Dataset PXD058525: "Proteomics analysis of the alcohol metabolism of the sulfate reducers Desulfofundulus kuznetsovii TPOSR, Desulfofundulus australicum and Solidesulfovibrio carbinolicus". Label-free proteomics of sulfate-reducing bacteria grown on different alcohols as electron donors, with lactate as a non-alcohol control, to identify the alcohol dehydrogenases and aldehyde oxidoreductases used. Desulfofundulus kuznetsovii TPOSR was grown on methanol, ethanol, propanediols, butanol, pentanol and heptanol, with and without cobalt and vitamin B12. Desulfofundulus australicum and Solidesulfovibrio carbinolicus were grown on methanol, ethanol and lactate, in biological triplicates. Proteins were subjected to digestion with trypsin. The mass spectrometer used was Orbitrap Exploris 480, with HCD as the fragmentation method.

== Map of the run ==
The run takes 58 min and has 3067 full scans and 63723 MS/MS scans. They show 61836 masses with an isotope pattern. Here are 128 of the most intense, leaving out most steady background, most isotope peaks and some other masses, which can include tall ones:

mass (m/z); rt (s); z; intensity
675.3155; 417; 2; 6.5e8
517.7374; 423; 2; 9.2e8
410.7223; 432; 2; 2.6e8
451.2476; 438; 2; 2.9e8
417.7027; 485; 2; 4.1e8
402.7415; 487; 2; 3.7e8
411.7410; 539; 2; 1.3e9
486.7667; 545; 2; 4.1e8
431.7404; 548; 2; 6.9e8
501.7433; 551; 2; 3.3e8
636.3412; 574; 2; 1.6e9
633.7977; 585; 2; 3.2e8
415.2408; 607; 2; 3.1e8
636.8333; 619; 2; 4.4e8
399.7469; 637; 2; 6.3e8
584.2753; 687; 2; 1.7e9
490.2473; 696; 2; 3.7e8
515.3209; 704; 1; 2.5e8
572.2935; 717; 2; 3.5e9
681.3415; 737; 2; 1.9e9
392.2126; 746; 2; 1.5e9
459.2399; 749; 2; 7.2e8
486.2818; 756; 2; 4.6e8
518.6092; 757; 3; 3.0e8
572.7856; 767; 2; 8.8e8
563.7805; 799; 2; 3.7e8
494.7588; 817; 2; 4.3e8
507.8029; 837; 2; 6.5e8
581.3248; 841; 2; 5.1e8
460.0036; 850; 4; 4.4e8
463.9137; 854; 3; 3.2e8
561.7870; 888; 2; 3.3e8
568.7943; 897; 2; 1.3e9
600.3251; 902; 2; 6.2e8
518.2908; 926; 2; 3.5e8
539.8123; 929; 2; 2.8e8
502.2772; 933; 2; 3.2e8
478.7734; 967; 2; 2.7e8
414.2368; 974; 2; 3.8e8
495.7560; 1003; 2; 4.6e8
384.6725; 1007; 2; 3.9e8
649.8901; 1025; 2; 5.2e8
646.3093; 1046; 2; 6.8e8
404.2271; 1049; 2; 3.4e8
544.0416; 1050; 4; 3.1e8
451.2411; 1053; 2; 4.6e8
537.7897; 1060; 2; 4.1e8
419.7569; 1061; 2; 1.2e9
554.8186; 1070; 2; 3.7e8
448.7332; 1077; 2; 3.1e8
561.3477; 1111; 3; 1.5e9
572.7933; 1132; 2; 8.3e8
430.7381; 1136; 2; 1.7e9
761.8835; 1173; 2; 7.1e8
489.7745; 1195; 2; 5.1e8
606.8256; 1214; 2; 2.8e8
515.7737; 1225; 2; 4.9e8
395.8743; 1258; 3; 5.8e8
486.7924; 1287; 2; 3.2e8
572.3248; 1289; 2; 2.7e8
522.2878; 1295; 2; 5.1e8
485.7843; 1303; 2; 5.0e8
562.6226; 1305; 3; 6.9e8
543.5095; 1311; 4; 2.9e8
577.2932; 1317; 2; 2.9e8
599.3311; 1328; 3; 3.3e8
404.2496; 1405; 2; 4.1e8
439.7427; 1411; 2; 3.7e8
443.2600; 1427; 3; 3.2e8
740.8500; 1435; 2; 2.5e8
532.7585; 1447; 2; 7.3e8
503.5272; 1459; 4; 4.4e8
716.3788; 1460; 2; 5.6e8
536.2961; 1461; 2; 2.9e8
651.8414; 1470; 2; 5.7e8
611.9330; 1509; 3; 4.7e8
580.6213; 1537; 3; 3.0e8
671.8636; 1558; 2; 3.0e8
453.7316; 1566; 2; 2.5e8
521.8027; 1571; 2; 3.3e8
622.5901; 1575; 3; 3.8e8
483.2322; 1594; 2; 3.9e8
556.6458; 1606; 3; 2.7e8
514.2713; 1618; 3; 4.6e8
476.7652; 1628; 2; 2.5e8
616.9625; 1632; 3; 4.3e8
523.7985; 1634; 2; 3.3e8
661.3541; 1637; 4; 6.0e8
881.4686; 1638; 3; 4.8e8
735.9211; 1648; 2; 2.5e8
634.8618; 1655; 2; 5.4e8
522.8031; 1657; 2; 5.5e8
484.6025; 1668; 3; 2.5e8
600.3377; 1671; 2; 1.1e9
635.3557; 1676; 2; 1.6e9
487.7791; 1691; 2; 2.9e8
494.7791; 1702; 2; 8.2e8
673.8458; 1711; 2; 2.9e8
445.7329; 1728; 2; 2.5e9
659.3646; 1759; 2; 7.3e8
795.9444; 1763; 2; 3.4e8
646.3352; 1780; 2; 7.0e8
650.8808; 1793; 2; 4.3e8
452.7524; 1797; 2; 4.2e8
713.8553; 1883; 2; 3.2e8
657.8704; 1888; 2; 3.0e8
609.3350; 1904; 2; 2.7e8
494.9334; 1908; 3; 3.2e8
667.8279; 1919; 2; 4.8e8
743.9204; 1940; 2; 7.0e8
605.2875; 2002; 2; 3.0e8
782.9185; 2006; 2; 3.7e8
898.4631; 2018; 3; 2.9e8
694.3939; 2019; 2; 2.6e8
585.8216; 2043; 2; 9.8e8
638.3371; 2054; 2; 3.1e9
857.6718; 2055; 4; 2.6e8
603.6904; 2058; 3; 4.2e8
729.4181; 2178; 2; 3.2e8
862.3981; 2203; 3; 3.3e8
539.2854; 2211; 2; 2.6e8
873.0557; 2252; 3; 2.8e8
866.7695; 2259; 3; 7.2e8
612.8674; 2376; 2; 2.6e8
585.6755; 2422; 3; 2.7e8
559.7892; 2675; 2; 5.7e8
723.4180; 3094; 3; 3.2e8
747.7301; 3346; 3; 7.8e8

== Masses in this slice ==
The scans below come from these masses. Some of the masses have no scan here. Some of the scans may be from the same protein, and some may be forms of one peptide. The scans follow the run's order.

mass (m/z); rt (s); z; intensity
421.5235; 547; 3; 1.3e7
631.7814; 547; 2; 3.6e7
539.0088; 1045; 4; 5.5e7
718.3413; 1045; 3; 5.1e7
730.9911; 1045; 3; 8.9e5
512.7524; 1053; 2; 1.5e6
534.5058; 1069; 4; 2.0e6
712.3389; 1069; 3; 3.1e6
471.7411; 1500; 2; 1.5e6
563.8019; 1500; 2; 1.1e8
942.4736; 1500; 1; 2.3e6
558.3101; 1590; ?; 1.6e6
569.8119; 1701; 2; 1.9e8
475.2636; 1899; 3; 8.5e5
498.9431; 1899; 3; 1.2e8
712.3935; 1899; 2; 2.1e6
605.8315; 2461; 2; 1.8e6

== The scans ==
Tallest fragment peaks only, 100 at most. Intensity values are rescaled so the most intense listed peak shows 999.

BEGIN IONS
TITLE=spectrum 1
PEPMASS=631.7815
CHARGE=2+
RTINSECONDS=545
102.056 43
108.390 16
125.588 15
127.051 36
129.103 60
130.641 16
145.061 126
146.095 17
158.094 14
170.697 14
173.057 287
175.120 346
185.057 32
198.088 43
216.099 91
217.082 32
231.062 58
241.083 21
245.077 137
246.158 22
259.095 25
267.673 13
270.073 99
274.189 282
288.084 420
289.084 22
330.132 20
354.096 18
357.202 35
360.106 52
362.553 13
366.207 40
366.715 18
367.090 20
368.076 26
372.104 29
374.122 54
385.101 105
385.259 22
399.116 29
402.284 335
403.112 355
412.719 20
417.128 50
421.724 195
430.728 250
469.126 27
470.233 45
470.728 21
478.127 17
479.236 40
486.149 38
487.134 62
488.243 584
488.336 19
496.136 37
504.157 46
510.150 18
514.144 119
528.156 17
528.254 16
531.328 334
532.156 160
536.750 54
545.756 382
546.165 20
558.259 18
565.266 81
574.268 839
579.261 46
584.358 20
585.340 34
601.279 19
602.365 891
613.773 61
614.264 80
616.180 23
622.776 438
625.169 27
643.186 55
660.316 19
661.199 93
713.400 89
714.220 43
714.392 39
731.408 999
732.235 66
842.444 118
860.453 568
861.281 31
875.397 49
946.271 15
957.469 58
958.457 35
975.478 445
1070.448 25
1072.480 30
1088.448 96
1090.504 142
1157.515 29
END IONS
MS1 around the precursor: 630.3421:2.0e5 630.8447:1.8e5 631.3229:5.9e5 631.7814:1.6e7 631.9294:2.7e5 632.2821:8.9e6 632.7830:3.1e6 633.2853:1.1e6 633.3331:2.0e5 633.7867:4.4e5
Interpreted peaks:
ion	m/z
y1 +R	175.120
y2 +V	274.189
y3 +K	402.284
y4 +E	531.328
y5 +A	602.365
y6 +E	731.408
y6^2	366.207
y7 +E	860.453
y7^2	430.728
y8 +D	975.478
y8^2	488.243
y9 +D	1090.504
y9^2	545.756
y10^2 +G	574.268
b2 +DG	173.057
b3 +D	288.084
b4 +D	403.112
b5 +E	532.156
b6 +E	661.199
b7 +A	732.235
b8 +E	861.281
b10 +KV	1088.448
y1-NH3	158.094
y3-NH3	385.259
y5-H2O	584.358
y5-NH3	585.340
y6-H2O	713.400
y6-H2O^2	357.202
y7-H2O	842.444
y7-H2O^2	421.724
y8-H2O	957.469
y8-NH3	958.457
y8-H2O^2	479.236
y9-H2O^2	536.750
y10-H2O^2	565.266
b3-H2O	270.073
b4-H2O	385.101
b5-H2O	514.144
b6-H2O	643.186
b7-H2O	714.220
a2	145.061
a5	504.157
precursor-H2O^2	622.776
internal DE-CO	217.082
internal DD	231.062
internal EE-H2O	241.083
internal DE	245.077
internal EE	259.095
internal EEA	330.132
internal DDE	360.106
internal DEE	374.122
internal GDDE	417.128
imm(E)	102.056
Leading candidate: DGDDEEAEKVR
Est. probability: 99%
Source protein: Chaperone protein HtpG (htpG, A0A4P6HHB8, Solidesulfovibrio carbinolicus)

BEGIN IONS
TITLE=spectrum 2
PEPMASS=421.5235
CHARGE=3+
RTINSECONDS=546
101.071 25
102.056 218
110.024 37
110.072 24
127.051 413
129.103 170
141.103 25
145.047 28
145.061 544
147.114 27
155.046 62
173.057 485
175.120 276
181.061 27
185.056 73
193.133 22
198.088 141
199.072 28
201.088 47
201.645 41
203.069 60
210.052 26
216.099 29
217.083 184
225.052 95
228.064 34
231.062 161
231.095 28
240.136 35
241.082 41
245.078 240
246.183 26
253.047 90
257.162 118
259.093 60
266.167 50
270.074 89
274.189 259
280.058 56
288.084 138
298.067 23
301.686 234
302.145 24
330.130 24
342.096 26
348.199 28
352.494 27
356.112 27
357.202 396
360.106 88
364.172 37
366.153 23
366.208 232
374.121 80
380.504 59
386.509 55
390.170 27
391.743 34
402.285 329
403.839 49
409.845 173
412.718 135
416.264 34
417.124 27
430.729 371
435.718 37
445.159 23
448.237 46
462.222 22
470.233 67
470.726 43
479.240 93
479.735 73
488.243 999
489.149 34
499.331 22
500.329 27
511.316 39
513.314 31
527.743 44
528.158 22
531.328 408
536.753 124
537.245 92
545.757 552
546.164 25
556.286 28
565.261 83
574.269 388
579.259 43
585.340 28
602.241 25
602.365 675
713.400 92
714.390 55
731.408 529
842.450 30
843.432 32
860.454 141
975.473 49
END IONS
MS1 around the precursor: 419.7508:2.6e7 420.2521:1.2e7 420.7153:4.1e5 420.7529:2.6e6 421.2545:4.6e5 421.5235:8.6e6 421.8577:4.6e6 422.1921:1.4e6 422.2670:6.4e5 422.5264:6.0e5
The same neutral mass as scan 1, at another charge and at about the same time. Recurring here: scan 1's y6, y6^2, y7, y7^2, y8, y8^2, y9^2 and y10^2.
Interpreted peaks:
ion	m/z
y1 +R	175.120
y2 +V	274.189
y3 +K	402.285
y3^2	201.645
y4 +E	531.328
y4^2	266.167
y5 +A	602.365
y5^2	301.686
y6 +E	731.408
y6^2	366.208
y7 +E	860.454
y7^2	430.729
y8 +D	975.473
y8^2	488.243
y9^2 +D	545.757
y9^3	364.172
y10^2 +G	574.269
b2 +DG	173.057
b3 +D	288.084
y2-NH3	257.162
y3-NH3^2	193.133
y4-H2O	513.314
y5-NH3	585.340
y6-H2O	713.400
y6-H2O^2	357.202
y7-NH3	843.432
y8-H2O^2	479.240
y9-H2O^2	536.753
y9-NH3^2	537.245
y10-H2O^2	565.261
b2-H2O	155.046
b3-H2O	270.074
a2	145.061
internal EA	201.088
internal DD-CO	203.069
internal DE-CO	217.083
internal DD	231.062
internal EE-H2O	241.082
internal DE	245.078
internal EE	259.093
internal EEA	330.130
internal DDE-H2O	342.096
internal DEE-H2O	356.112
internal DDE	360.106
internal DEE	374.121
internal GDDE	417.124
internal DEEA	445.159
internal DDEE	489.149
imm(E)	102.056
Leading candidate: DGDDEEAEKVR
Est. probability: 99%
Source protein: Chaperone protein HtpG (htpG, A0A4P6HHB8, Solidesulfovibrio carbinolicus)

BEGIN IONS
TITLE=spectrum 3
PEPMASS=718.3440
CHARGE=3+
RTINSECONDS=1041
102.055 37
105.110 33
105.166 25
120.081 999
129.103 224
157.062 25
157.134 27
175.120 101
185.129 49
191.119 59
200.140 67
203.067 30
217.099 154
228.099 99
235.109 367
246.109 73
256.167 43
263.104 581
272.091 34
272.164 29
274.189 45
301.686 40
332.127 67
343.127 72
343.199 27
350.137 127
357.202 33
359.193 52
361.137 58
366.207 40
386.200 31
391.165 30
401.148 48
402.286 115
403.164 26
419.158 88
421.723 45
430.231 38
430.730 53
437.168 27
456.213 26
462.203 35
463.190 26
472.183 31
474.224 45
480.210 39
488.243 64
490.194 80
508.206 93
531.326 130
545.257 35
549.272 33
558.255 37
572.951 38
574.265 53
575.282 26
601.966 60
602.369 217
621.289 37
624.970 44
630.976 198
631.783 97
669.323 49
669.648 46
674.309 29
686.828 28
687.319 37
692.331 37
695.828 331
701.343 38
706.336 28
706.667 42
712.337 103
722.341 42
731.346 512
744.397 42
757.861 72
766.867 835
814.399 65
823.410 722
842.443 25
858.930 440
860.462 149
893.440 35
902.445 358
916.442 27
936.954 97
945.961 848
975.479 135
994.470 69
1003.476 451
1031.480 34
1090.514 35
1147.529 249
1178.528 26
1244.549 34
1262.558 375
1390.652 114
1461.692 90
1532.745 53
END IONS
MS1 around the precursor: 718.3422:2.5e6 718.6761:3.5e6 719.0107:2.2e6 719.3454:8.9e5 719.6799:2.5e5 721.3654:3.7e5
Relative to scan 2, the neutral mass is about 890.46 Da heavier. The peaks in common include that scan's y5, y5^2, y6^2, y7, y7^2, y8, y8^2 and y10^2. Moved by the same mass: scan 2's b3 to 1178.528 (b12 here).
Interpreted peaks:
ion	m/z
y1 +R	175.120
y2 +V	274.189
y3 +K	402.286
y4 +E	531.326
y5 +A	602.369
y5^2	301.686
y6^2 +E	366.207
y7 +E	860.462
y7^2	430.730
y8 +D	975.479
y8^2	488.243
y9 +D	1090.514
y10 +G	1147.529
y10^2	574.265
y11 +D	1262.558
y11^2	631.783
y12 +K	1390.652
y12^2	695.828
y13 +A	1461.692
y13^2	731.346
y14 +A	1532.745
y14^2	766.867
y15^2 +L	823.410
y16^2 +A	858.930
y17^2 +S	902.445
y17^3	601.966
y18^2 +S	945.961
y18^3	630.976
y19^2 +D	1003.476
y19^3	669.323
b2 +FD	263.104
b3 +S	350.137
b4 +S	437.168
b5 +A	508.206
b6 +L	621.289
b7 +A	692.331
b12	1178.528
y6-H2O^2	357.202
y7-H2O	842.443
y7-H2O^2	421.723
y11-H2O	1244.549
y12-H2O^2	686.828
y12-NH3^2	687.319
y13-H2O^2	722.341
y14-H2O^2	757.861
y15-H2O^2	814.399
y17-H2O^2	893.440
y18-H2O^2	936.954
y19-H2O^2	994.470
b3-H2O	332.127
b4-H2O	419.158
b5-H2O	490.194
b7-H2O	674.309
a2	235.109
a5	480.210
precursor-H2O^3	712.337
internal AL-CO	157.134
internal AL	185.129
internal AK	200.140
internal DS	203.067
internal SSA-H2O	228.099
internal SSA	246.109
internal ALA	256.167
internal SAL	272.164
internal SALA	343.199
internal SSAL	359.193
internal DSSA	361.137
imm(E)	102.055
imm(F)	120.081
Leading candidate: FDSSALAAKDGDDEEAEKVR
Est. probability: 99%
Source protein: Chaperone protein HtpG (htpG, A0A4P6HHB8, Solidesulfovibrio carbinolicus)

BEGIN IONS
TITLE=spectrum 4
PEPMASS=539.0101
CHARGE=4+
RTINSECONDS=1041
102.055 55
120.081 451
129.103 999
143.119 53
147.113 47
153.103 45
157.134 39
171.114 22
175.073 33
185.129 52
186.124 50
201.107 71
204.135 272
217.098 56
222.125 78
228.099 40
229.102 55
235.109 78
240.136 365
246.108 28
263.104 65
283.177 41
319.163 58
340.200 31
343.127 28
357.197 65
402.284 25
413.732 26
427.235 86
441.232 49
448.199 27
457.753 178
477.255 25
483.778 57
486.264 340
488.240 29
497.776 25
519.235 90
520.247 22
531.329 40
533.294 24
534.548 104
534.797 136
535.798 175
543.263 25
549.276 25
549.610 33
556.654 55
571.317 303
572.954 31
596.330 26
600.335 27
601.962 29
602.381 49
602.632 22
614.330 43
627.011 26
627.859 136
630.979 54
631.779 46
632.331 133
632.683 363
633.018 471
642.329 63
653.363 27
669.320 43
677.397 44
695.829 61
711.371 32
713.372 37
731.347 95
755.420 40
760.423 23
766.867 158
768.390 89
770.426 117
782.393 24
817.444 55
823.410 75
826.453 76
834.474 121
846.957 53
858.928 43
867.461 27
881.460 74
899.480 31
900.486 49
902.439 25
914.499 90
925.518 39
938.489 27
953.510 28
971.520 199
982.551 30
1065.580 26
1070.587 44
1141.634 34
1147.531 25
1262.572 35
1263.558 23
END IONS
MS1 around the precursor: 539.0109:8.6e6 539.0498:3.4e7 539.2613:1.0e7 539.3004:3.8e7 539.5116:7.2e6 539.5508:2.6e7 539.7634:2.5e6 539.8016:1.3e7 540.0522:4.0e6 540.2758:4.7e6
The same neutral mass as scan 3, at another charge and at about the same time. The peaks in common include scan 3's y13^2, y14^2, y15^2, y16^2, y17^2, y17^3, y18^3 and y19^3.
Interpreted peaks:
ion	m/z
y3 +KVR	402.284
y4 +E	531.329
y8^2	488.240
y10 +GD	1147.531
y11 +D	1262.572
y11^2	631.779
y12^2 +K	695.829
y13^2 +A	731.347
y14^2 +A	766.867
y15^2 +L	823.410
y15^3	549.276
y16^2 +A	858.928
y16^3	572.954
y17^2 +S	902.439
y17^3	601.962
y18^3 +S	630.979
y19^3 +D	669.320
b2 +FD	263.104
y6-H2O^2	357.197
a2	235.109
imm(E)	102.055
imm(F)	120.081
y15^3 13C	549.610
Leading candidate: FDSSALAAKDGDDEEAEKVR
Est. probability: 99%
Source protein: Chaperone protein HtpG (htpG, A0A4P6HHB8, Solidesulfovibrio carbinolicus)
Looks chimeric with: EKPMKGEVIAVGPGKLAEDGK [z=4] - y1 147.113, y2 204.135, y3 319.163, y6 632.331, y7 760.423, y8 817.444, y9 914.499, y10 971.520, y11 1070.587, y12 1141.634

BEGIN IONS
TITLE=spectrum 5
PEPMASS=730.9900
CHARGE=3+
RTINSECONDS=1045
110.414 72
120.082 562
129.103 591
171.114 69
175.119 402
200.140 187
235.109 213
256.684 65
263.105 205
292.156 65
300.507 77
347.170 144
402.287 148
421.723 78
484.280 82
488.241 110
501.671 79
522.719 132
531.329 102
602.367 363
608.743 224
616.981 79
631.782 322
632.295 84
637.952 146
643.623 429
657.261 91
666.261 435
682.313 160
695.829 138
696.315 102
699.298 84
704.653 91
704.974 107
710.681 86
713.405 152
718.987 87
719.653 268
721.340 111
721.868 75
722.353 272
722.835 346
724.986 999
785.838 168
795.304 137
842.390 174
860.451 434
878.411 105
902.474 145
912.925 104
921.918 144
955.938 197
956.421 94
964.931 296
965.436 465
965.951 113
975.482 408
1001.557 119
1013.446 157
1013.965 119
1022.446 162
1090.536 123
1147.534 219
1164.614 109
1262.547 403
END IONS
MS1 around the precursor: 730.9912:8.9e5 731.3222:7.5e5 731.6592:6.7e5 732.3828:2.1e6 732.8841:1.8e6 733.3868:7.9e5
Interpreted peaks: no assignments
Leading candidate: no reliable match

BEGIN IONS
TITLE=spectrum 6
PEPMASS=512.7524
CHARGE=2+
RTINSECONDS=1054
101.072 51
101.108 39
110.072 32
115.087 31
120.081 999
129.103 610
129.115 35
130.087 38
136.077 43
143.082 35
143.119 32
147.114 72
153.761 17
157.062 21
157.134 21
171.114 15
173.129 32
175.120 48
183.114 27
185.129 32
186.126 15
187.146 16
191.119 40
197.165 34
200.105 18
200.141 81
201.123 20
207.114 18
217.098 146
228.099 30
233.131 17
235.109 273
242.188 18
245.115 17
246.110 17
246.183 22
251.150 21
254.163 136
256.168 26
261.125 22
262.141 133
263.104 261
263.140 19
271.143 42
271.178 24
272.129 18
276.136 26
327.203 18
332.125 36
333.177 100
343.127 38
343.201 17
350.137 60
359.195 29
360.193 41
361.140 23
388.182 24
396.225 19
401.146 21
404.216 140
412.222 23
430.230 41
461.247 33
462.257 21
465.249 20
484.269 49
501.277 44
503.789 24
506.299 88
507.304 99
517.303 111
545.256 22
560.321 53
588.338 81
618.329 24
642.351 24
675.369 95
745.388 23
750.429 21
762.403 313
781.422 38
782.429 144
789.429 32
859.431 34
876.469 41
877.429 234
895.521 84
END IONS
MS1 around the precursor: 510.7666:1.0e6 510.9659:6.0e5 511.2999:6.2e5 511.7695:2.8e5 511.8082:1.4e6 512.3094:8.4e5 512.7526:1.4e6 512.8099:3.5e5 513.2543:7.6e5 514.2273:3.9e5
Relative to scan 3, the neutral mass is about 1128.52 Da lighter. Recurring here: scan 3's b2 and b3. Moved by the same mass: scan 3's y13 to 333.177 (y3 here), y14 to 404.216 (y4 here).
Interpreted peaks:
ion	m/z
y2 +KD	262.141
y3 +A	333.177
y4 +A	404.216
y5 +L	517.303
y6 +A	588.338
y7 +S	675.369
y8 +S	762.403
y9 +D	877.429
b2 +FD	263.104
b3 +S	350.137
y2-NH3	245.115
b3-H2O	332.125
a2	235.109
internal AA-CO	115.087
internal AA	143.082
internal AL-CO	157.134
internal AL	185.129
internal AK	200.141
internal SSA-H2O	228.099
internal SSA	246.110
internal ALA	256.168
internal AAK	271.178
internal ALAA	327.203
internal SALA	343.201
internal SSAL	359.195
internal DSSA	361.140
imm(K)	101.108
imm(F)	120.081
Leading candidate: FDSSALAAKD
Est. probability: 99%
Source protein: Chaperone protein HtpG (htpG, A0A4P6HHB8, Solidesulfovibrio carbinolicus)

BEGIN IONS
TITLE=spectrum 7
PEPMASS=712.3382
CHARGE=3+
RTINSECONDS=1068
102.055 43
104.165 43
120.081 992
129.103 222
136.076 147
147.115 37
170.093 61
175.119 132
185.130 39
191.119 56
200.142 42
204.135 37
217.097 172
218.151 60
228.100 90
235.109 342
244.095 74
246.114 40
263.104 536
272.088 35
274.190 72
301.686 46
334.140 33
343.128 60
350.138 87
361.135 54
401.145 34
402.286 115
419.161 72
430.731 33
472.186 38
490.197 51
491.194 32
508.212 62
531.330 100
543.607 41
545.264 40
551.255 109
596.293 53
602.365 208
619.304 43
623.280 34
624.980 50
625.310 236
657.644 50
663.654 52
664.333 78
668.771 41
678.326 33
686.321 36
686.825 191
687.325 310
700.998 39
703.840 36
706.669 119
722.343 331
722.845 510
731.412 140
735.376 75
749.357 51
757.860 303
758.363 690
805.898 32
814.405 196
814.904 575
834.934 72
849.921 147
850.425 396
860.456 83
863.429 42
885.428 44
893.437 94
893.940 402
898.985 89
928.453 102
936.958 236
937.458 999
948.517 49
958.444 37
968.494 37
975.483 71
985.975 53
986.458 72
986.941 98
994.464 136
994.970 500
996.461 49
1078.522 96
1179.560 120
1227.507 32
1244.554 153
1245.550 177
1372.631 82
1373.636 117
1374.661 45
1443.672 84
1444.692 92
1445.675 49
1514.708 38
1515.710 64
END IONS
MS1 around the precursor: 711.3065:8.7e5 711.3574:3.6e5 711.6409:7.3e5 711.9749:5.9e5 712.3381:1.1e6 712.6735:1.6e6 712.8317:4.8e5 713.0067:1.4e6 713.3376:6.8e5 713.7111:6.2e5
Interpreted peaks:
ion	m/z
y1 +R	175.119
y2 +V	274.190
y3 +K	402.286
y4 +E	531.330
y5 +A	602.365
y5^2	301.686
y6 +E	731.412
y7 +E	860.456
y7^2	430.731
y8 +D	975.483
y11 +D[-18.0106]GD	1244.554
y12 +K	1372.631
y12^2	686.825
y13 +A	1443.672
y13^2	722.343
y14 +A	1514.708
y14^2	757.860
y15^2 +L	814.405
y16^2 +A	849.921
y17^2 +S	893.437
y18^2 +S	936.958
y19^2 +D	994.464
b2 +FD	263.104
b3 +S	350.138
b5 +SA	508.212
y8-NH3	958.444
y11-NH3	1227.507
y14-NH3^2	749.357
y15-NH3^2	805.898
y18-NH3^2	928.453
y19-NH3^2	985.975
b4-H2O	419.161
b5-H2O	490.197
a2	235.109
precursor-NH3^3	706.669
internal AL	185.130
internal AK	200.142
internal DSSA	361.135
imm(E)	102.055
imm(F)	120.081
y12^2 13C	687.325
y13^2 13C	722.845
y11 13C	1245.550
y12 13C	1373.636
y14 13C	1515.710
Leading candidate: FDSSALAAKD[-18.0106]GDDEEAEKVR
Est. probability: 45%
Also possible: FDSSALAAKDGD[-18.0106]DEEAEKVR, probability 45%
The peaks do not settle the modification site.
Source protein: Chaperone protein HtpG (htpG, A0A4P6HHB8, Solidesulfovibrio carbinolicus)

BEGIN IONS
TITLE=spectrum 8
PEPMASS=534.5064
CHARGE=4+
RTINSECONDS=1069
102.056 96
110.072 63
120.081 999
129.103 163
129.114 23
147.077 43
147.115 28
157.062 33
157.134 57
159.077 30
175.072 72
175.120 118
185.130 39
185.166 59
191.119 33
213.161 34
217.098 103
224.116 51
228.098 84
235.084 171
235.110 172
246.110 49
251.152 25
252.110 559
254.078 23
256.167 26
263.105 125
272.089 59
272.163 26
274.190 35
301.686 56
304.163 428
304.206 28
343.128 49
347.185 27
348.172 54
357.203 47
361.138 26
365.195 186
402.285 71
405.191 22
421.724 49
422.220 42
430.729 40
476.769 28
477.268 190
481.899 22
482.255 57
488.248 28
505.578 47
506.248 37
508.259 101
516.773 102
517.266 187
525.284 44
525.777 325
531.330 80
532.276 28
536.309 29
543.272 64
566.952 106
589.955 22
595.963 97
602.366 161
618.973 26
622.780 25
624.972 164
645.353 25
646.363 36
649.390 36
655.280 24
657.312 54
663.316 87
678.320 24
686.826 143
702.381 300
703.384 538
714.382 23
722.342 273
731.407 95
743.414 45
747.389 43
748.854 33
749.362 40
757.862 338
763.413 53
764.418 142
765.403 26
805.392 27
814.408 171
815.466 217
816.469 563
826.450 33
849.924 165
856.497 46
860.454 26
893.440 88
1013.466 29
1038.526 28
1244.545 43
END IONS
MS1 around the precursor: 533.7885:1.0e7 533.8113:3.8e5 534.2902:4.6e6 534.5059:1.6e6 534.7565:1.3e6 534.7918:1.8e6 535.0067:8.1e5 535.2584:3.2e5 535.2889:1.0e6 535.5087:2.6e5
Interpreted peaks:
ion	m/z
y1 +R	175.120
y2 +V	274.190
y3 +K	402.285
y4 +E	531.330
y5 +A	602.366
y5^2	301.686
y6 +E	731.407
y7 +E	860.454
y7^2	430.729
y8^2 +D	488.248
y11 +D[-18.0106]GD	1244.545
y11^2	622.780
y12^2 +K	686.826
y13^2 +A	722.342
y13^3	481.899
y14^2 +A	757.862
y14^3	505.578
y15^2 +L	814.408
y15^3	543.272
y16^2 +A	849.924
y16^3	566.952
y17^2 +S	893.440
y17^3	595.963
y18^3 +S	624.972
y19^3 +D	663.316
b2 +FD	263.105
y6-NH3	714.382
y6-H2O^2	357.203
y7-H2O^2	421.724
y7-NH3^2	422.220
y14-H2O^2	748.854
y15-H2O^2	805.392
a2	235.110
internal SSA-H2O	228.098
internal SSA	246.110
internal ALA	256.167
internal SAL	272.163
internal DSSA	361.138
imm(E)	102.056
imm(F)	120.081
imm(R)	129.114
Leading candidate: FDSSALAAKD[-18.0106]GDDEEAEKVR
Est. probability: 40%
Also possible: FDSSALAAKDGD[-18.0106]DEEAEKVR, probability 40%; FDSSALAAKDGDD[-18.0106]EEAEKVR, probability 10%
The peaks do not settle the modification site.
Source protein: Chaperone protein HtpG (htpG, A0A4P6HHB8, Solidesulfovibrio carbinolicus)

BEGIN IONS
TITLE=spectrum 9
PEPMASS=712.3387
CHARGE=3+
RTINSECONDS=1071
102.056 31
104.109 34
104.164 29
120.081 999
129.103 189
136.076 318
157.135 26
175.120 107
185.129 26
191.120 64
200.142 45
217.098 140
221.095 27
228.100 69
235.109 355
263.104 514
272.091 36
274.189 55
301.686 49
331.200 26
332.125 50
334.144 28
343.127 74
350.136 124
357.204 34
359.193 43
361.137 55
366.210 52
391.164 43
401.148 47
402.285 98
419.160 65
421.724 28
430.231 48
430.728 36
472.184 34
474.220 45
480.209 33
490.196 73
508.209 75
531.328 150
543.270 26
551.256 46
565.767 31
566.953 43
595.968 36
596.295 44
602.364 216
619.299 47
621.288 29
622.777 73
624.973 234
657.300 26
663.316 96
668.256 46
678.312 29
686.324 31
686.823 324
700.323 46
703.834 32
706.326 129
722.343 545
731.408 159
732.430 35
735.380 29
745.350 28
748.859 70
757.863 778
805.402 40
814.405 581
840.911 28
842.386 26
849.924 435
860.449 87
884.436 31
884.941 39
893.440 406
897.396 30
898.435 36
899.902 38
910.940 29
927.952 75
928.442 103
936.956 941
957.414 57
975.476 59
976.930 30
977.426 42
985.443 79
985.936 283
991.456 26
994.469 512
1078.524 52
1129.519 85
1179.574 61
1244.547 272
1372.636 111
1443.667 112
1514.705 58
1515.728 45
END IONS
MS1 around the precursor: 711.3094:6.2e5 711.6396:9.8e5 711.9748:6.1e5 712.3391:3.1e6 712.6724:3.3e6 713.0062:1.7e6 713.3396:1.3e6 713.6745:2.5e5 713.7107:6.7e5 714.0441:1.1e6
Compared with scan 3, the neutral mass is about 18.02 Da lighter. Shared peaks include that scan's y3, y4, y5, y5^2, y6^2, y7, y7^2 and y8. Moved by the same mass, divided by the ion's charge: that scan's y10 to 1129.519, y11 to 1244.547, y11^2 to 622.777, y12 to 1372.636, y12^2 to 686.823.
Interpreted peaks:
ion	m/z
y1 +R	175.120
y2 +V	274.189
y3 +K	402.285
y4 +E	531.328
y5 +A	602.364
y5^2	301.686
y6 +E	731.408
y6^2	366.210
y7 +E	860.449
y7^2	430.728
y8 +D	975.476
y10 +GD[-18.0106]	1129.519
y11 +D	1244.547
y11^2	622.777
y12 +K	1372.636
y12^2	686.823
y13 +A	1443.667
y13^2	722.343
y14 +A	1514.705
y14^2	757.863
y15^2 +L	814.405
y16^2 +A	849.924
y17^2 +S	893.440
y18^2 +S	936.956
y18^3	624.973
y19^2 +D	994.469
y19^3	663.316
b2 +FD	263.104
b3 +S	350.136
b5 +SA	508.209
b6 +L	621.288
y6-H2O^2	357.204
y7-H2O^2	421.724
y12-NH3^2	678.312
y14-H2O^2	748.859
y15-H2O^2	805.402
y16-H2O^2	840.911
y17-H2O^2	884.436
y18-H2O^2	927.952
y18-NH3^2	928.442
b3-H2O	332.125
b4-H2O	419.160
b5-H2O	490.196
b8-H2O	745.350
a2	235.109
a5	480.209
internal AL-CO	157.135
internal AL	185.129
internal AK	200.142
internal SSAL	359.193
internal DSSA	361.137
imm(E)	102.056
imm(F)	120.081
y17-H2O^2 13C	884.941
Leading candidate: FDSSALAAKDGD[-18.0106]DEEAEKVR
Est. probability: 80%
Also possible: FDSSALAAKD[-18.0106]GDDEEAEKVR, probability 5%
The peaks do not settle the modification site.
Source protein: Chaperone protein HtpG (htpG, A0A4P6HHB8, Solidesulfovibrio carbinolicus)

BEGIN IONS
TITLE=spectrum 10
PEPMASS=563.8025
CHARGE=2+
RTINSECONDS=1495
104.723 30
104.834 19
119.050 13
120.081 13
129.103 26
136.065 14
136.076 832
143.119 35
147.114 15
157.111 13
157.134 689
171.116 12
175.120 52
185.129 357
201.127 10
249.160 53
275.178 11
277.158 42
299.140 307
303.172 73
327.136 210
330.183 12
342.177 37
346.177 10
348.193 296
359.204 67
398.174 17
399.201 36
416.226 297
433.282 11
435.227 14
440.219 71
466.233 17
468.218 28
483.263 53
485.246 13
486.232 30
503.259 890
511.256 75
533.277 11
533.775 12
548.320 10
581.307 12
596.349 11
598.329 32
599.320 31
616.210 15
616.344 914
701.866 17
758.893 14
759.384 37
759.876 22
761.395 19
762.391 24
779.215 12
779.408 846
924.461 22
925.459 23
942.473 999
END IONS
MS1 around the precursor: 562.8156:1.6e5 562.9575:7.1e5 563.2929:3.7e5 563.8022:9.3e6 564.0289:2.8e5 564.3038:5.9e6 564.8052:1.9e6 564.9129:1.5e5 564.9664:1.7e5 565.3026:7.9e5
Interpreted peaks:
ion	m/z
y1 +R	175.120
y3 +PS	359.204
y4 +G	416.226
y5 +S	503.259
y6 +L	616.344
y7 +Y	779.408
y8 +Y	942.473
b2 +AI	185.129
b3 +Y	348.193
b4 +Y	511.256
y1-H2O	157.111
y3-NH3	342.177
y4-NH3	399.201
y5-H2O	485.246
y5-NH3	486.232
y6-H2O	598.329
y6-NH3	599.320
y7-H2O	761.395
y8-H2O	924.461
b3-H2O	330.183
a2	157.134
a4	483.263
internal IY-CO	249.160
internal IY	277.158
internal YY-CO	299.140
internal YY	327.136
internal IYY	440.219
imm(Y)	136.076
y8-H2O 13C	925.459
Leading candidate: AIYYLSGPSR
Est. probability: 99%
Source protein: Chaperone protein HtpG (htpG, A0A4P6HHB8, Solidesulfovibrio carbinolicus)

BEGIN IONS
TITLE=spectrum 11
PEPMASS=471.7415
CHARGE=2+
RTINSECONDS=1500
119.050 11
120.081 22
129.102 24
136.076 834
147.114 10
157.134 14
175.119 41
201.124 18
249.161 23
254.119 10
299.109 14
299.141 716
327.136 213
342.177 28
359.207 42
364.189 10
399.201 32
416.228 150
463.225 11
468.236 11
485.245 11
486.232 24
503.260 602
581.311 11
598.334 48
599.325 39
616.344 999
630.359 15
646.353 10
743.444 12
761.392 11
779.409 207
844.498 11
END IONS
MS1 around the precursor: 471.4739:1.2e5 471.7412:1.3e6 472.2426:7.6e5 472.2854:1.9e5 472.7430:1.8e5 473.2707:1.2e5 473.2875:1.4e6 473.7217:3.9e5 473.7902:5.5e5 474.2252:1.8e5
Against scan 10, this peptide measures about 184.12 Da lighter. The two peak together, so the shorter may have broken off the longer in the ion source. Recurring here: scan 10's y1, y3, y4, y5, y6 and y7. Shifted by that mass: that scan's b4 to 327.136 (b2 here).
Interpreted peaks:
ion	m/z
y1 +R	175.119
y3 +PS	359.207
y4 +G	416.228
y5 +S	503.260
y6 +L	616.344
y7 +Y	779.409
b2 +YY	327.136
y3-NH3	342.177
y4-NH3	399.201
y5-H2O	485.245
y5-NH3	486.232
y6-H2O	598.334
y7-H2O	761.392
a2	299.141
precursor-NH3^2	463.225
internal LS	201.124
internal YLS	364.189
imm(Y)	136.076
Leading candidate: YYLSGPSR
Est. probability: 99%
Source protein: Chaperone protein HtpG (htpG, A0A4P6HHB8, Solidesulfovibrio carbinolicus)

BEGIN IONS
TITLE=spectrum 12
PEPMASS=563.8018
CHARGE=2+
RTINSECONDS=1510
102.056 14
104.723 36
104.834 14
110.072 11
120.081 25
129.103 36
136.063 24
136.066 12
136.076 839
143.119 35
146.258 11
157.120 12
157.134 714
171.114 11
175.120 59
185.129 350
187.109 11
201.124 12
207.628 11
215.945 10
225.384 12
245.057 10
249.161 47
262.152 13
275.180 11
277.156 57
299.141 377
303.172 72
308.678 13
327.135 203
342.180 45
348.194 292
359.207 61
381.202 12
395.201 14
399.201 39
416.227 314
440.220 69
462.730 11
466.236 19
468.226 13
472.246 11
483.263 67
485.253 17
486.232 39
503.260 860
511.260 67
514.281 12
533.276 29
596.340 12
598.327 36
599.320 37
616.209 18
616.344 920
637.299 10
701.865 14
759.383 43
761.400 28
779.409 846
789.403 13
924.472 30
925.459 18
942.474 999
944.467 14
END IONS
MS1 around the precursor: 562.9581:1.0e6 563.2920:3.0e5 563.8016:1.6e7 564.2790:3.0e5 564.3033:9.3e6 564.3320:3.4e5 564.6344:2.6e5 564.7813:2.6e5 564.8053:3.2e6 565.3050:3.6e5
Same precursor as scan 10 and at about the same time. The peaks in common include scan 10's b4, y1, y3, y4, y5, y6, y7 and y8.
Interpreted peaks:
ion	m/z
y1 +R	175.120
y2 +S	262.152
y3 +P	359.207
y4 +G	416.227
y5 +S	503.260
y6 +L	616.344
y6^2	308.678
y7 +Y	779.409
y8 +Y	942.474
b2 +AI	185.129
b3 +Y	348.194
b4 +Y	511.260
y3-NH3	342.180
y4-NH3	399.201
y5-H2O	485.253
y5-NH3	486.232
y6-NH3	599.320
y7-H2O	761.400
y7-H2O^2	381.202
y8-H2O^2	462.730
a2	157.134
a4	483.263
internal LS	201.124
internal IY-CO	249.161
internal IY	277.156
internal YY-CO	299.141
internal YY	327.135
internal IYY	440.220
imm(Y)	136.076
Leading candidate: AIYYLSGPSR
Est. probability: 99%
Source protein: Chaperone protein HtpG (htpG, A0A4P6HHB8, Solidesulfovibrio carbinolicus)

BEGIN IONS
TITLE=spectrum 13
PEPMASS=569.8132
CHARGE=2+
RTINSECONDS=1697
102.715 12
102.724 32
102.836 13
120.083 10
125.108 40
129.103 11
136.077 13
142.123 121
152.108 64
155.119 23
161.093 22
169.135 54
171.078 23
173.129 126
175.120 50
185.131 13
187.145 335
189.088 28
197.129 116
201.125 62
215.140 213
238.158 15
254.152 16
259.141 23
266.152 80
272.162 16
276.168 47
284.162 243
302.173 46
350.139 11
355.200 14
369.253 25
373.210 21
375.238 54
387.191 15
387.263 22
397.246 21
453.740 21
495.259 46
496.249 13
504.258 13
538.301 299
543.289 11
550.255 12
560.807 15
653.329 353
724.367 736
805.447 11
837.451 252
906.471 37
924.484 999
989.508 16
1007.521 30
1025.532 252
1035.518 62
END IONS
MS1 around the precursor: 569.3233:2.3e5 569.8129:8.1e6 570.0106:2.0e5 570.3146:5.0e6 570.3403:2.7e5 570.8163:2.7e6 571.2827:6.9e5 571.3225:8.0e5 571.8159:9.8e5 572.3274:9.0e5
Interpreted peaks:
ion	m/z
y1 +R	175.120
y2 +T	276.168
y3 +V	375.238
y4 +Y	538.301
y5 +D	653.329
y6 +A	724.367
y7 +L	837.451
y8 +S	924.484
y9 +T	1025.532
b2 +LT	215.140
b3 +S	302.173
y2-NH3	259.141
y8-H2O	906.471
y8-H2O^2	453.740
y9-H2O	1007.521
b2-H2O	197.129
b3-H2O	284.162
b4-H2O	397.246
a2	187.145
precursor-H2O^2	560.807
internal TS-CO	161.093
internal TS-H2O	171.078
internal SL-CO	173.129
internal LA	185.131
internal TS	189.088
internal SL	201.125
internal SLA-H2O	254.152
internal SLA	272.162
internal ADY	350.139
internal TSLA	373.210
internal SLAD	387.191
imm(Y)	136.077
Leading candidate: LTSLADYVTR
Est. probability: 99%
Source protein: Chaperone protein HtpG (htpG, A0A4P6HHB8, Solidesulfovibrio carbinolicus)

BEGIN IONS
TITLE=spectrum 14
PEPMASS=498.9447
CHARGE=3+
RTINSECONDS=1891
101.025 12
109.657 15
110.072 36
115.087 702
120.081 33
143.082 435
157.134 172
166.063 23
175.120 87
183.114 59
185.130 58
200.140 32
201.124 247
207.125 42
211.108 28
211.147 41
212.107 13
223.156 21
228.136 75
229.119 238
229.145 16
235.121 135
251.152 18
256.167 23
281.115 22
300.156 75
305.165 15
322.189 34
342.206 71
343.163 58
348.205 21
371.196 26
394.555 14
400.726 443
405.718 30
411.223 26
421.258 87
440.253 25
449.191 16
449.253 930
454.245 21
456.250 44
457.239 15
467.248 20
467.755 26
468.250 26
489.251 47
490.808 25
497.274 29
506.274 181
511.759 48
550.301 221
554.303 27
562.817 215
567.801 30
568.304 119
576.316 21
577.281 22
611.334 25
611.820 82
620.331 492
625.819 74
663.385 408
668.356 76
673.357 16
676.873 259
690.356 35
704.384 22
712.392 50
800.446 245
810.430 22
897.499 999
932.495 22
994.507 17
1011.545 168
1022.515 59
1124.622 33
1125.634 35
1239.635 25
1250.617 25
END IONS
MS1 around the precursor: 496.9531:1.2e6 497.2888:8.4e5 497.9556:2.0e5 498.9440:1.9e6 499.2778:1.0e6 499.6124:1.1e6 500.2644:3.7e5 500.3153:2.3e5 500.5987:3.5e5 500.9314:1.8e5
Interpreted peaks:
ion	m/z
y1 +R	175.120
y2 +F	322.189
y3 +V	421.258
y4 +E	550.301
y5 +L	663.385
y6 +H	800.446
y6^2	400.726
y7 +P	897.499
y7^2	449.253
y8 +N	1011.545
y8^2	506.274
y9 +L	1124.622
y9^2	562.817
y10^2 +D	620.331
y11^2 +L	676.873
y12^2 +A	712.392
b2 +AA	143.082
b3 +L	256.167
b4 +D	371.196
y2-NH3	305.165
y8-NH3	994.507
y8-H2O^2	497.274
y9-NH3^2	554.303
y10-NH3^2	611.820
y11-NH3^2	668.356
a2	115.087
internal AL-CO	157.134
internal AL	185.130
internal LN-CO	200.140
internal LD-CO	201.124
internal PH-CO	207.125
internal HL-CO	223.156
internal LN	228.136
internal LD	229.119
internal PH	235.121
internal HL	251.152
internal ALD	300.156
internal LDL	342.206
internal DLN	343.163
internal PHL	348.205
internal LDLN	456.250
internal PHLEV	576.316
imm(H)	110.072
imm(F)	120.081
y9 13C	1125.634
Leading candidate: AALDLNPHLEVFR
Est. probability: 99%
Source protein: Chaperone protein HtpG (htpG, A0A4P6HHB8, Solidesulfovibrio carbinolicus)

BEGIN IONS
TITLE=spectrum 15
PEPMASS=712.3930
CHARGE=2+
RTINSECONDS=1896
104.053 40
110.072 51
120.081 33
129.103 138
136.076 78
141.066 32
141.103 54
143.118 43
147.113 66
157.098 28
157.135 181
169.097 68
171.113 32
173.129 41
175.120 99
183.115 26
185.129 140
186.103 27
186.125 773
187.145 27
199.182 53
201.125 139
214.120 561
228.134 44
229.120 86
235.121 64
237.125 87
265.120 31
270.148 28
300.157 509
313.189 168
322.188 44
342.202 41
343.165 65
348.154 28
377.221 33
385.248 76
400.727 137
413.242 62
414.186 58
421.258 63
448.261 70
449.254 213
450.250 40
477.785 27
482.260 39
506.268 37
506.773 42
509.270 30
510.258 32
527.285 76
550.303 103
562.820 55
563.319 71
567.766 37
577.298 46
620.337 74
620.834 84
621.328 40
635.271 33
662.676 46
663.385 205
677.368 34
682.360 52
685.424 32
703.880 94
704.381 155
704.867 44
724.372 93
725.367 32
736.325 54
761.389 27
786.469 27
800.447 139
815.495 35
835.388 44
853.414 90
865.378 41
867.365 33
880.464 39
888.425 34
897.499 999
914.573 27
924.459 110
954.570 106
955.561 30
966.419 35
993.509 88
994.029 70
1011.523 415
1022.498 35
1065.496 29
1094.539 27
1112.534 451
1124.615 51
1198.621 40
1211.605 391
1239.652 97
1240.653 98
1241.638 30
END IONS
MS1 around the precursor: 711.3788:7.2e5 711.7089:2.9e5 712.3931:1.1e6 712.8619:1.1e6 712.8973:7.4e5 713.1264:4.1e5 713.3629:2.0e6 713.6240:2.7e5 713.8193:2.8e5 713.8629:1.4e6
Against scan 14, this peptide measures about 71.04 Da lighter. The two peak together, so the shorter may have broken off the longer in the ion source. The peaks in common include that scan's y4, y5, y6, y6^2, y7, y7^2, y9^2 and y10^2. Moved by the same mass: that scan's b3 to 185.129 (b2 here), b4 to 300.157 (b3 here).
Interpreted peaks:
ion	m/z
y1 +R	175.120
y2 +F	322.188
y3 +V	421.258
y4 +E	550.303
y5 +L	663.385
y6 +H	800.447
y6^2	400.727
y7 +P	897.499
y7^2	449.254
y9^2 +LN	562.820
y10 +D	1239.652
y10^2	620.337
b2 +AL	185.129
b3 +D	300.157
b4 +L	413.242
b5 +N	527.285
y7-NH3	880.464
b5-H2O	509.270
b5-NH3	510.258
a2	157.135
a4	385.248
precursor-NH3^2	703.880
internal LD-CO	201.125
internal LN	228.134
internal LD	229.120
internal PH	235.121
internal LDL	342.202
internal DLN	343.165
imm(H)	110.072
imm(F)	120.081
y9^2 13C	563.319
y10^2 13C	620.834
precursor-NH3^2 13C	704.381
y10 13C	1240.653
Leading candidate: ALDLNPHLEVFR
Est. probability: 99%
Source protein: Chaperone protein HtpG (htpG, A0A4P6HHB8, Solidesulfovibrio carbinolicus)

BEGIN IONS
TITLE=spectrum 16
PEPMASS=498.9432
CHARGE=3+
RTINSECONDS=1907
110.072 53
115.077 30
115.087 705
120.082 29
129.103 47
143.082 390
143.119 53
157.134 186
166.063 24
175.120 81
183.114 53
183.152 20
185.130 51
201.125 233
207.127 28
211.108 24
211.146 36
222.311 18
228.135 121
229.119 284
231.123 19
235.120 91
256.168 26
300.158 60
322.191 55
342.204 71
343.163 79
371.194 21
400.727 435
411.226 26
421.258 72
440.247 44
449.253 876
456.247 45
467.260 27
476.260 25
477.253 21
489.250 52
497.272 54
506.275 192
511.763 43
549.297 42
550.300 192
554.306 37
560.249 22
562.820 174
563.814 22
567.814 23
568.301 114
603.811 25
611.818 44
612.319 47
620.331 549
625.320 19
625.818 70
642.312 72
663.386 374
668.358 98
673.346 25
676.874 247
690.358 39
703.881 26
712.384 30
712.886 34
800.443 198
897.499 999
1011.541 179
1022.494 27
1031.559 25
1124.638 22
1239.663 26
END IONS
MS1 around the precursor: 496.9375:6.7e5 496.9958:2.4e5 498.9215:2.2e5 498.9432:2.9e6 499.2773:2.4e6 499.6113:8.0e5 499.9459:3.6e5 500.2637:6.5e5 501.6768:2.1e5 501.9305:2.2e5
Same precursor as scan 14 and at about the same time. Recurring here: scan 14's y6^2, y7, y7^2, y8, y8^2, y9^2, y10^2 and y11^2.
Interpreted peaks:
ion	m/z
y1 +R	175.120
y2 +F	322.191
y3 +V	421.258
y4 +E	550.300
y5 +L	663.386
y6 +H	800.443
y6^2	400.727
y7 +P	897.499
y7^2	449.253
y8 +N	1011.541
y8^2	506.275
y9^2 +L	562.820
y10 +D	1239.663
y10^2	620.331
y11^2 +L	676.874
b2 +AA	143.082
b3 +L	256.168
b4 +D	371.194
y7-H2O^2	440.247
y8-H2O^2	497.272
y9-NH3^2	554.306
y10-NH3^2	611.818
y11-NH3^2	668.358
y12-NH3^2	703.881
a2	115.087
internal AL-CO	157.134
internal AL	185.130
internal LD-CO	201.125
internal PH-CO	207.127
internal LN	228.135
internal LD	229.119
internal PH	235.120
internal ALD	300.158
internal LDL	342.204
internal DLN	343.163
internal LDLN	456.247
imm(H)	110.072
imm(F)	120.082
y10-NH3^2 13C	612.319
Leading candidate: AALDLNPHLEVFR
Est. probability: 99%
Source protein: Chaperone protein HtpG (htpG, A0A4P6HHB8, Solidesulfovibrio carbinolicus)

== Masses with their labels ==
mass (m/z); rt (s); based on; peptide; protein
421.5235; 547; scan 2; DGDDEEAEKVR; htpG
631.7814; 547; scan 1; DGDDEEAEKVR; htpG
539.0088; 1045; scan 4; FDSSALAAKDGDDEEAEKVR; htpG
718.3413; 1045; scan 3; FDSSALAAKDGDDEEAEKVR; htpG
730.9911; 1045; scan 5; unassigned; -
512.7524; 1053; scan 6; FDSSALAAKD; htpG
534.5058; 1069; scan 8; FDSSALAAKD[-18.0106]GDDEEAEKVR (site uncertain); htpG
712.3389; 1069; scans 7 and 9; FDSSALAAKDGD[-18.0106]DEEAEKVR (site uncertain); htpG
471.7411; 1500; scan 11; YYLSGPSR; htpG
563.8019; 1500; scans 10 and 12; AIYYLSGPSR; htpG
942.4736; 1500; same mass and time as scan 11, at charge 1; YYLSGPSR; htpG
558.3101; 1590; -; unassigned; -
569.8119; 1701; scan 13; LTSLADYVTR; htpG
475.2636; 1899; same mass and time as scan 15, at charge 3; ALDLNPHLEVFR; htpG
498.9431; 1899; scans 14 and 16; AALDLNPHLEVFR; htpG
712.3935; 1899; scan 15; ALDLNPHLEVFR; htpG
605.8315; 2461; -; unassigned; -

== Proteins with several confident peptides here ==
- Scans 1, 2, 3, 4, 6, 7, 8, 9, 10, 11, 12, 13, 14, 15 and 16: 8 peptides of Chaperone protein HtpG (htpG, A0A4P6HHB8, Solidesulfovibrio carbinolicus). These scans cover residues 392-421 and 428-450 of its 639 residues.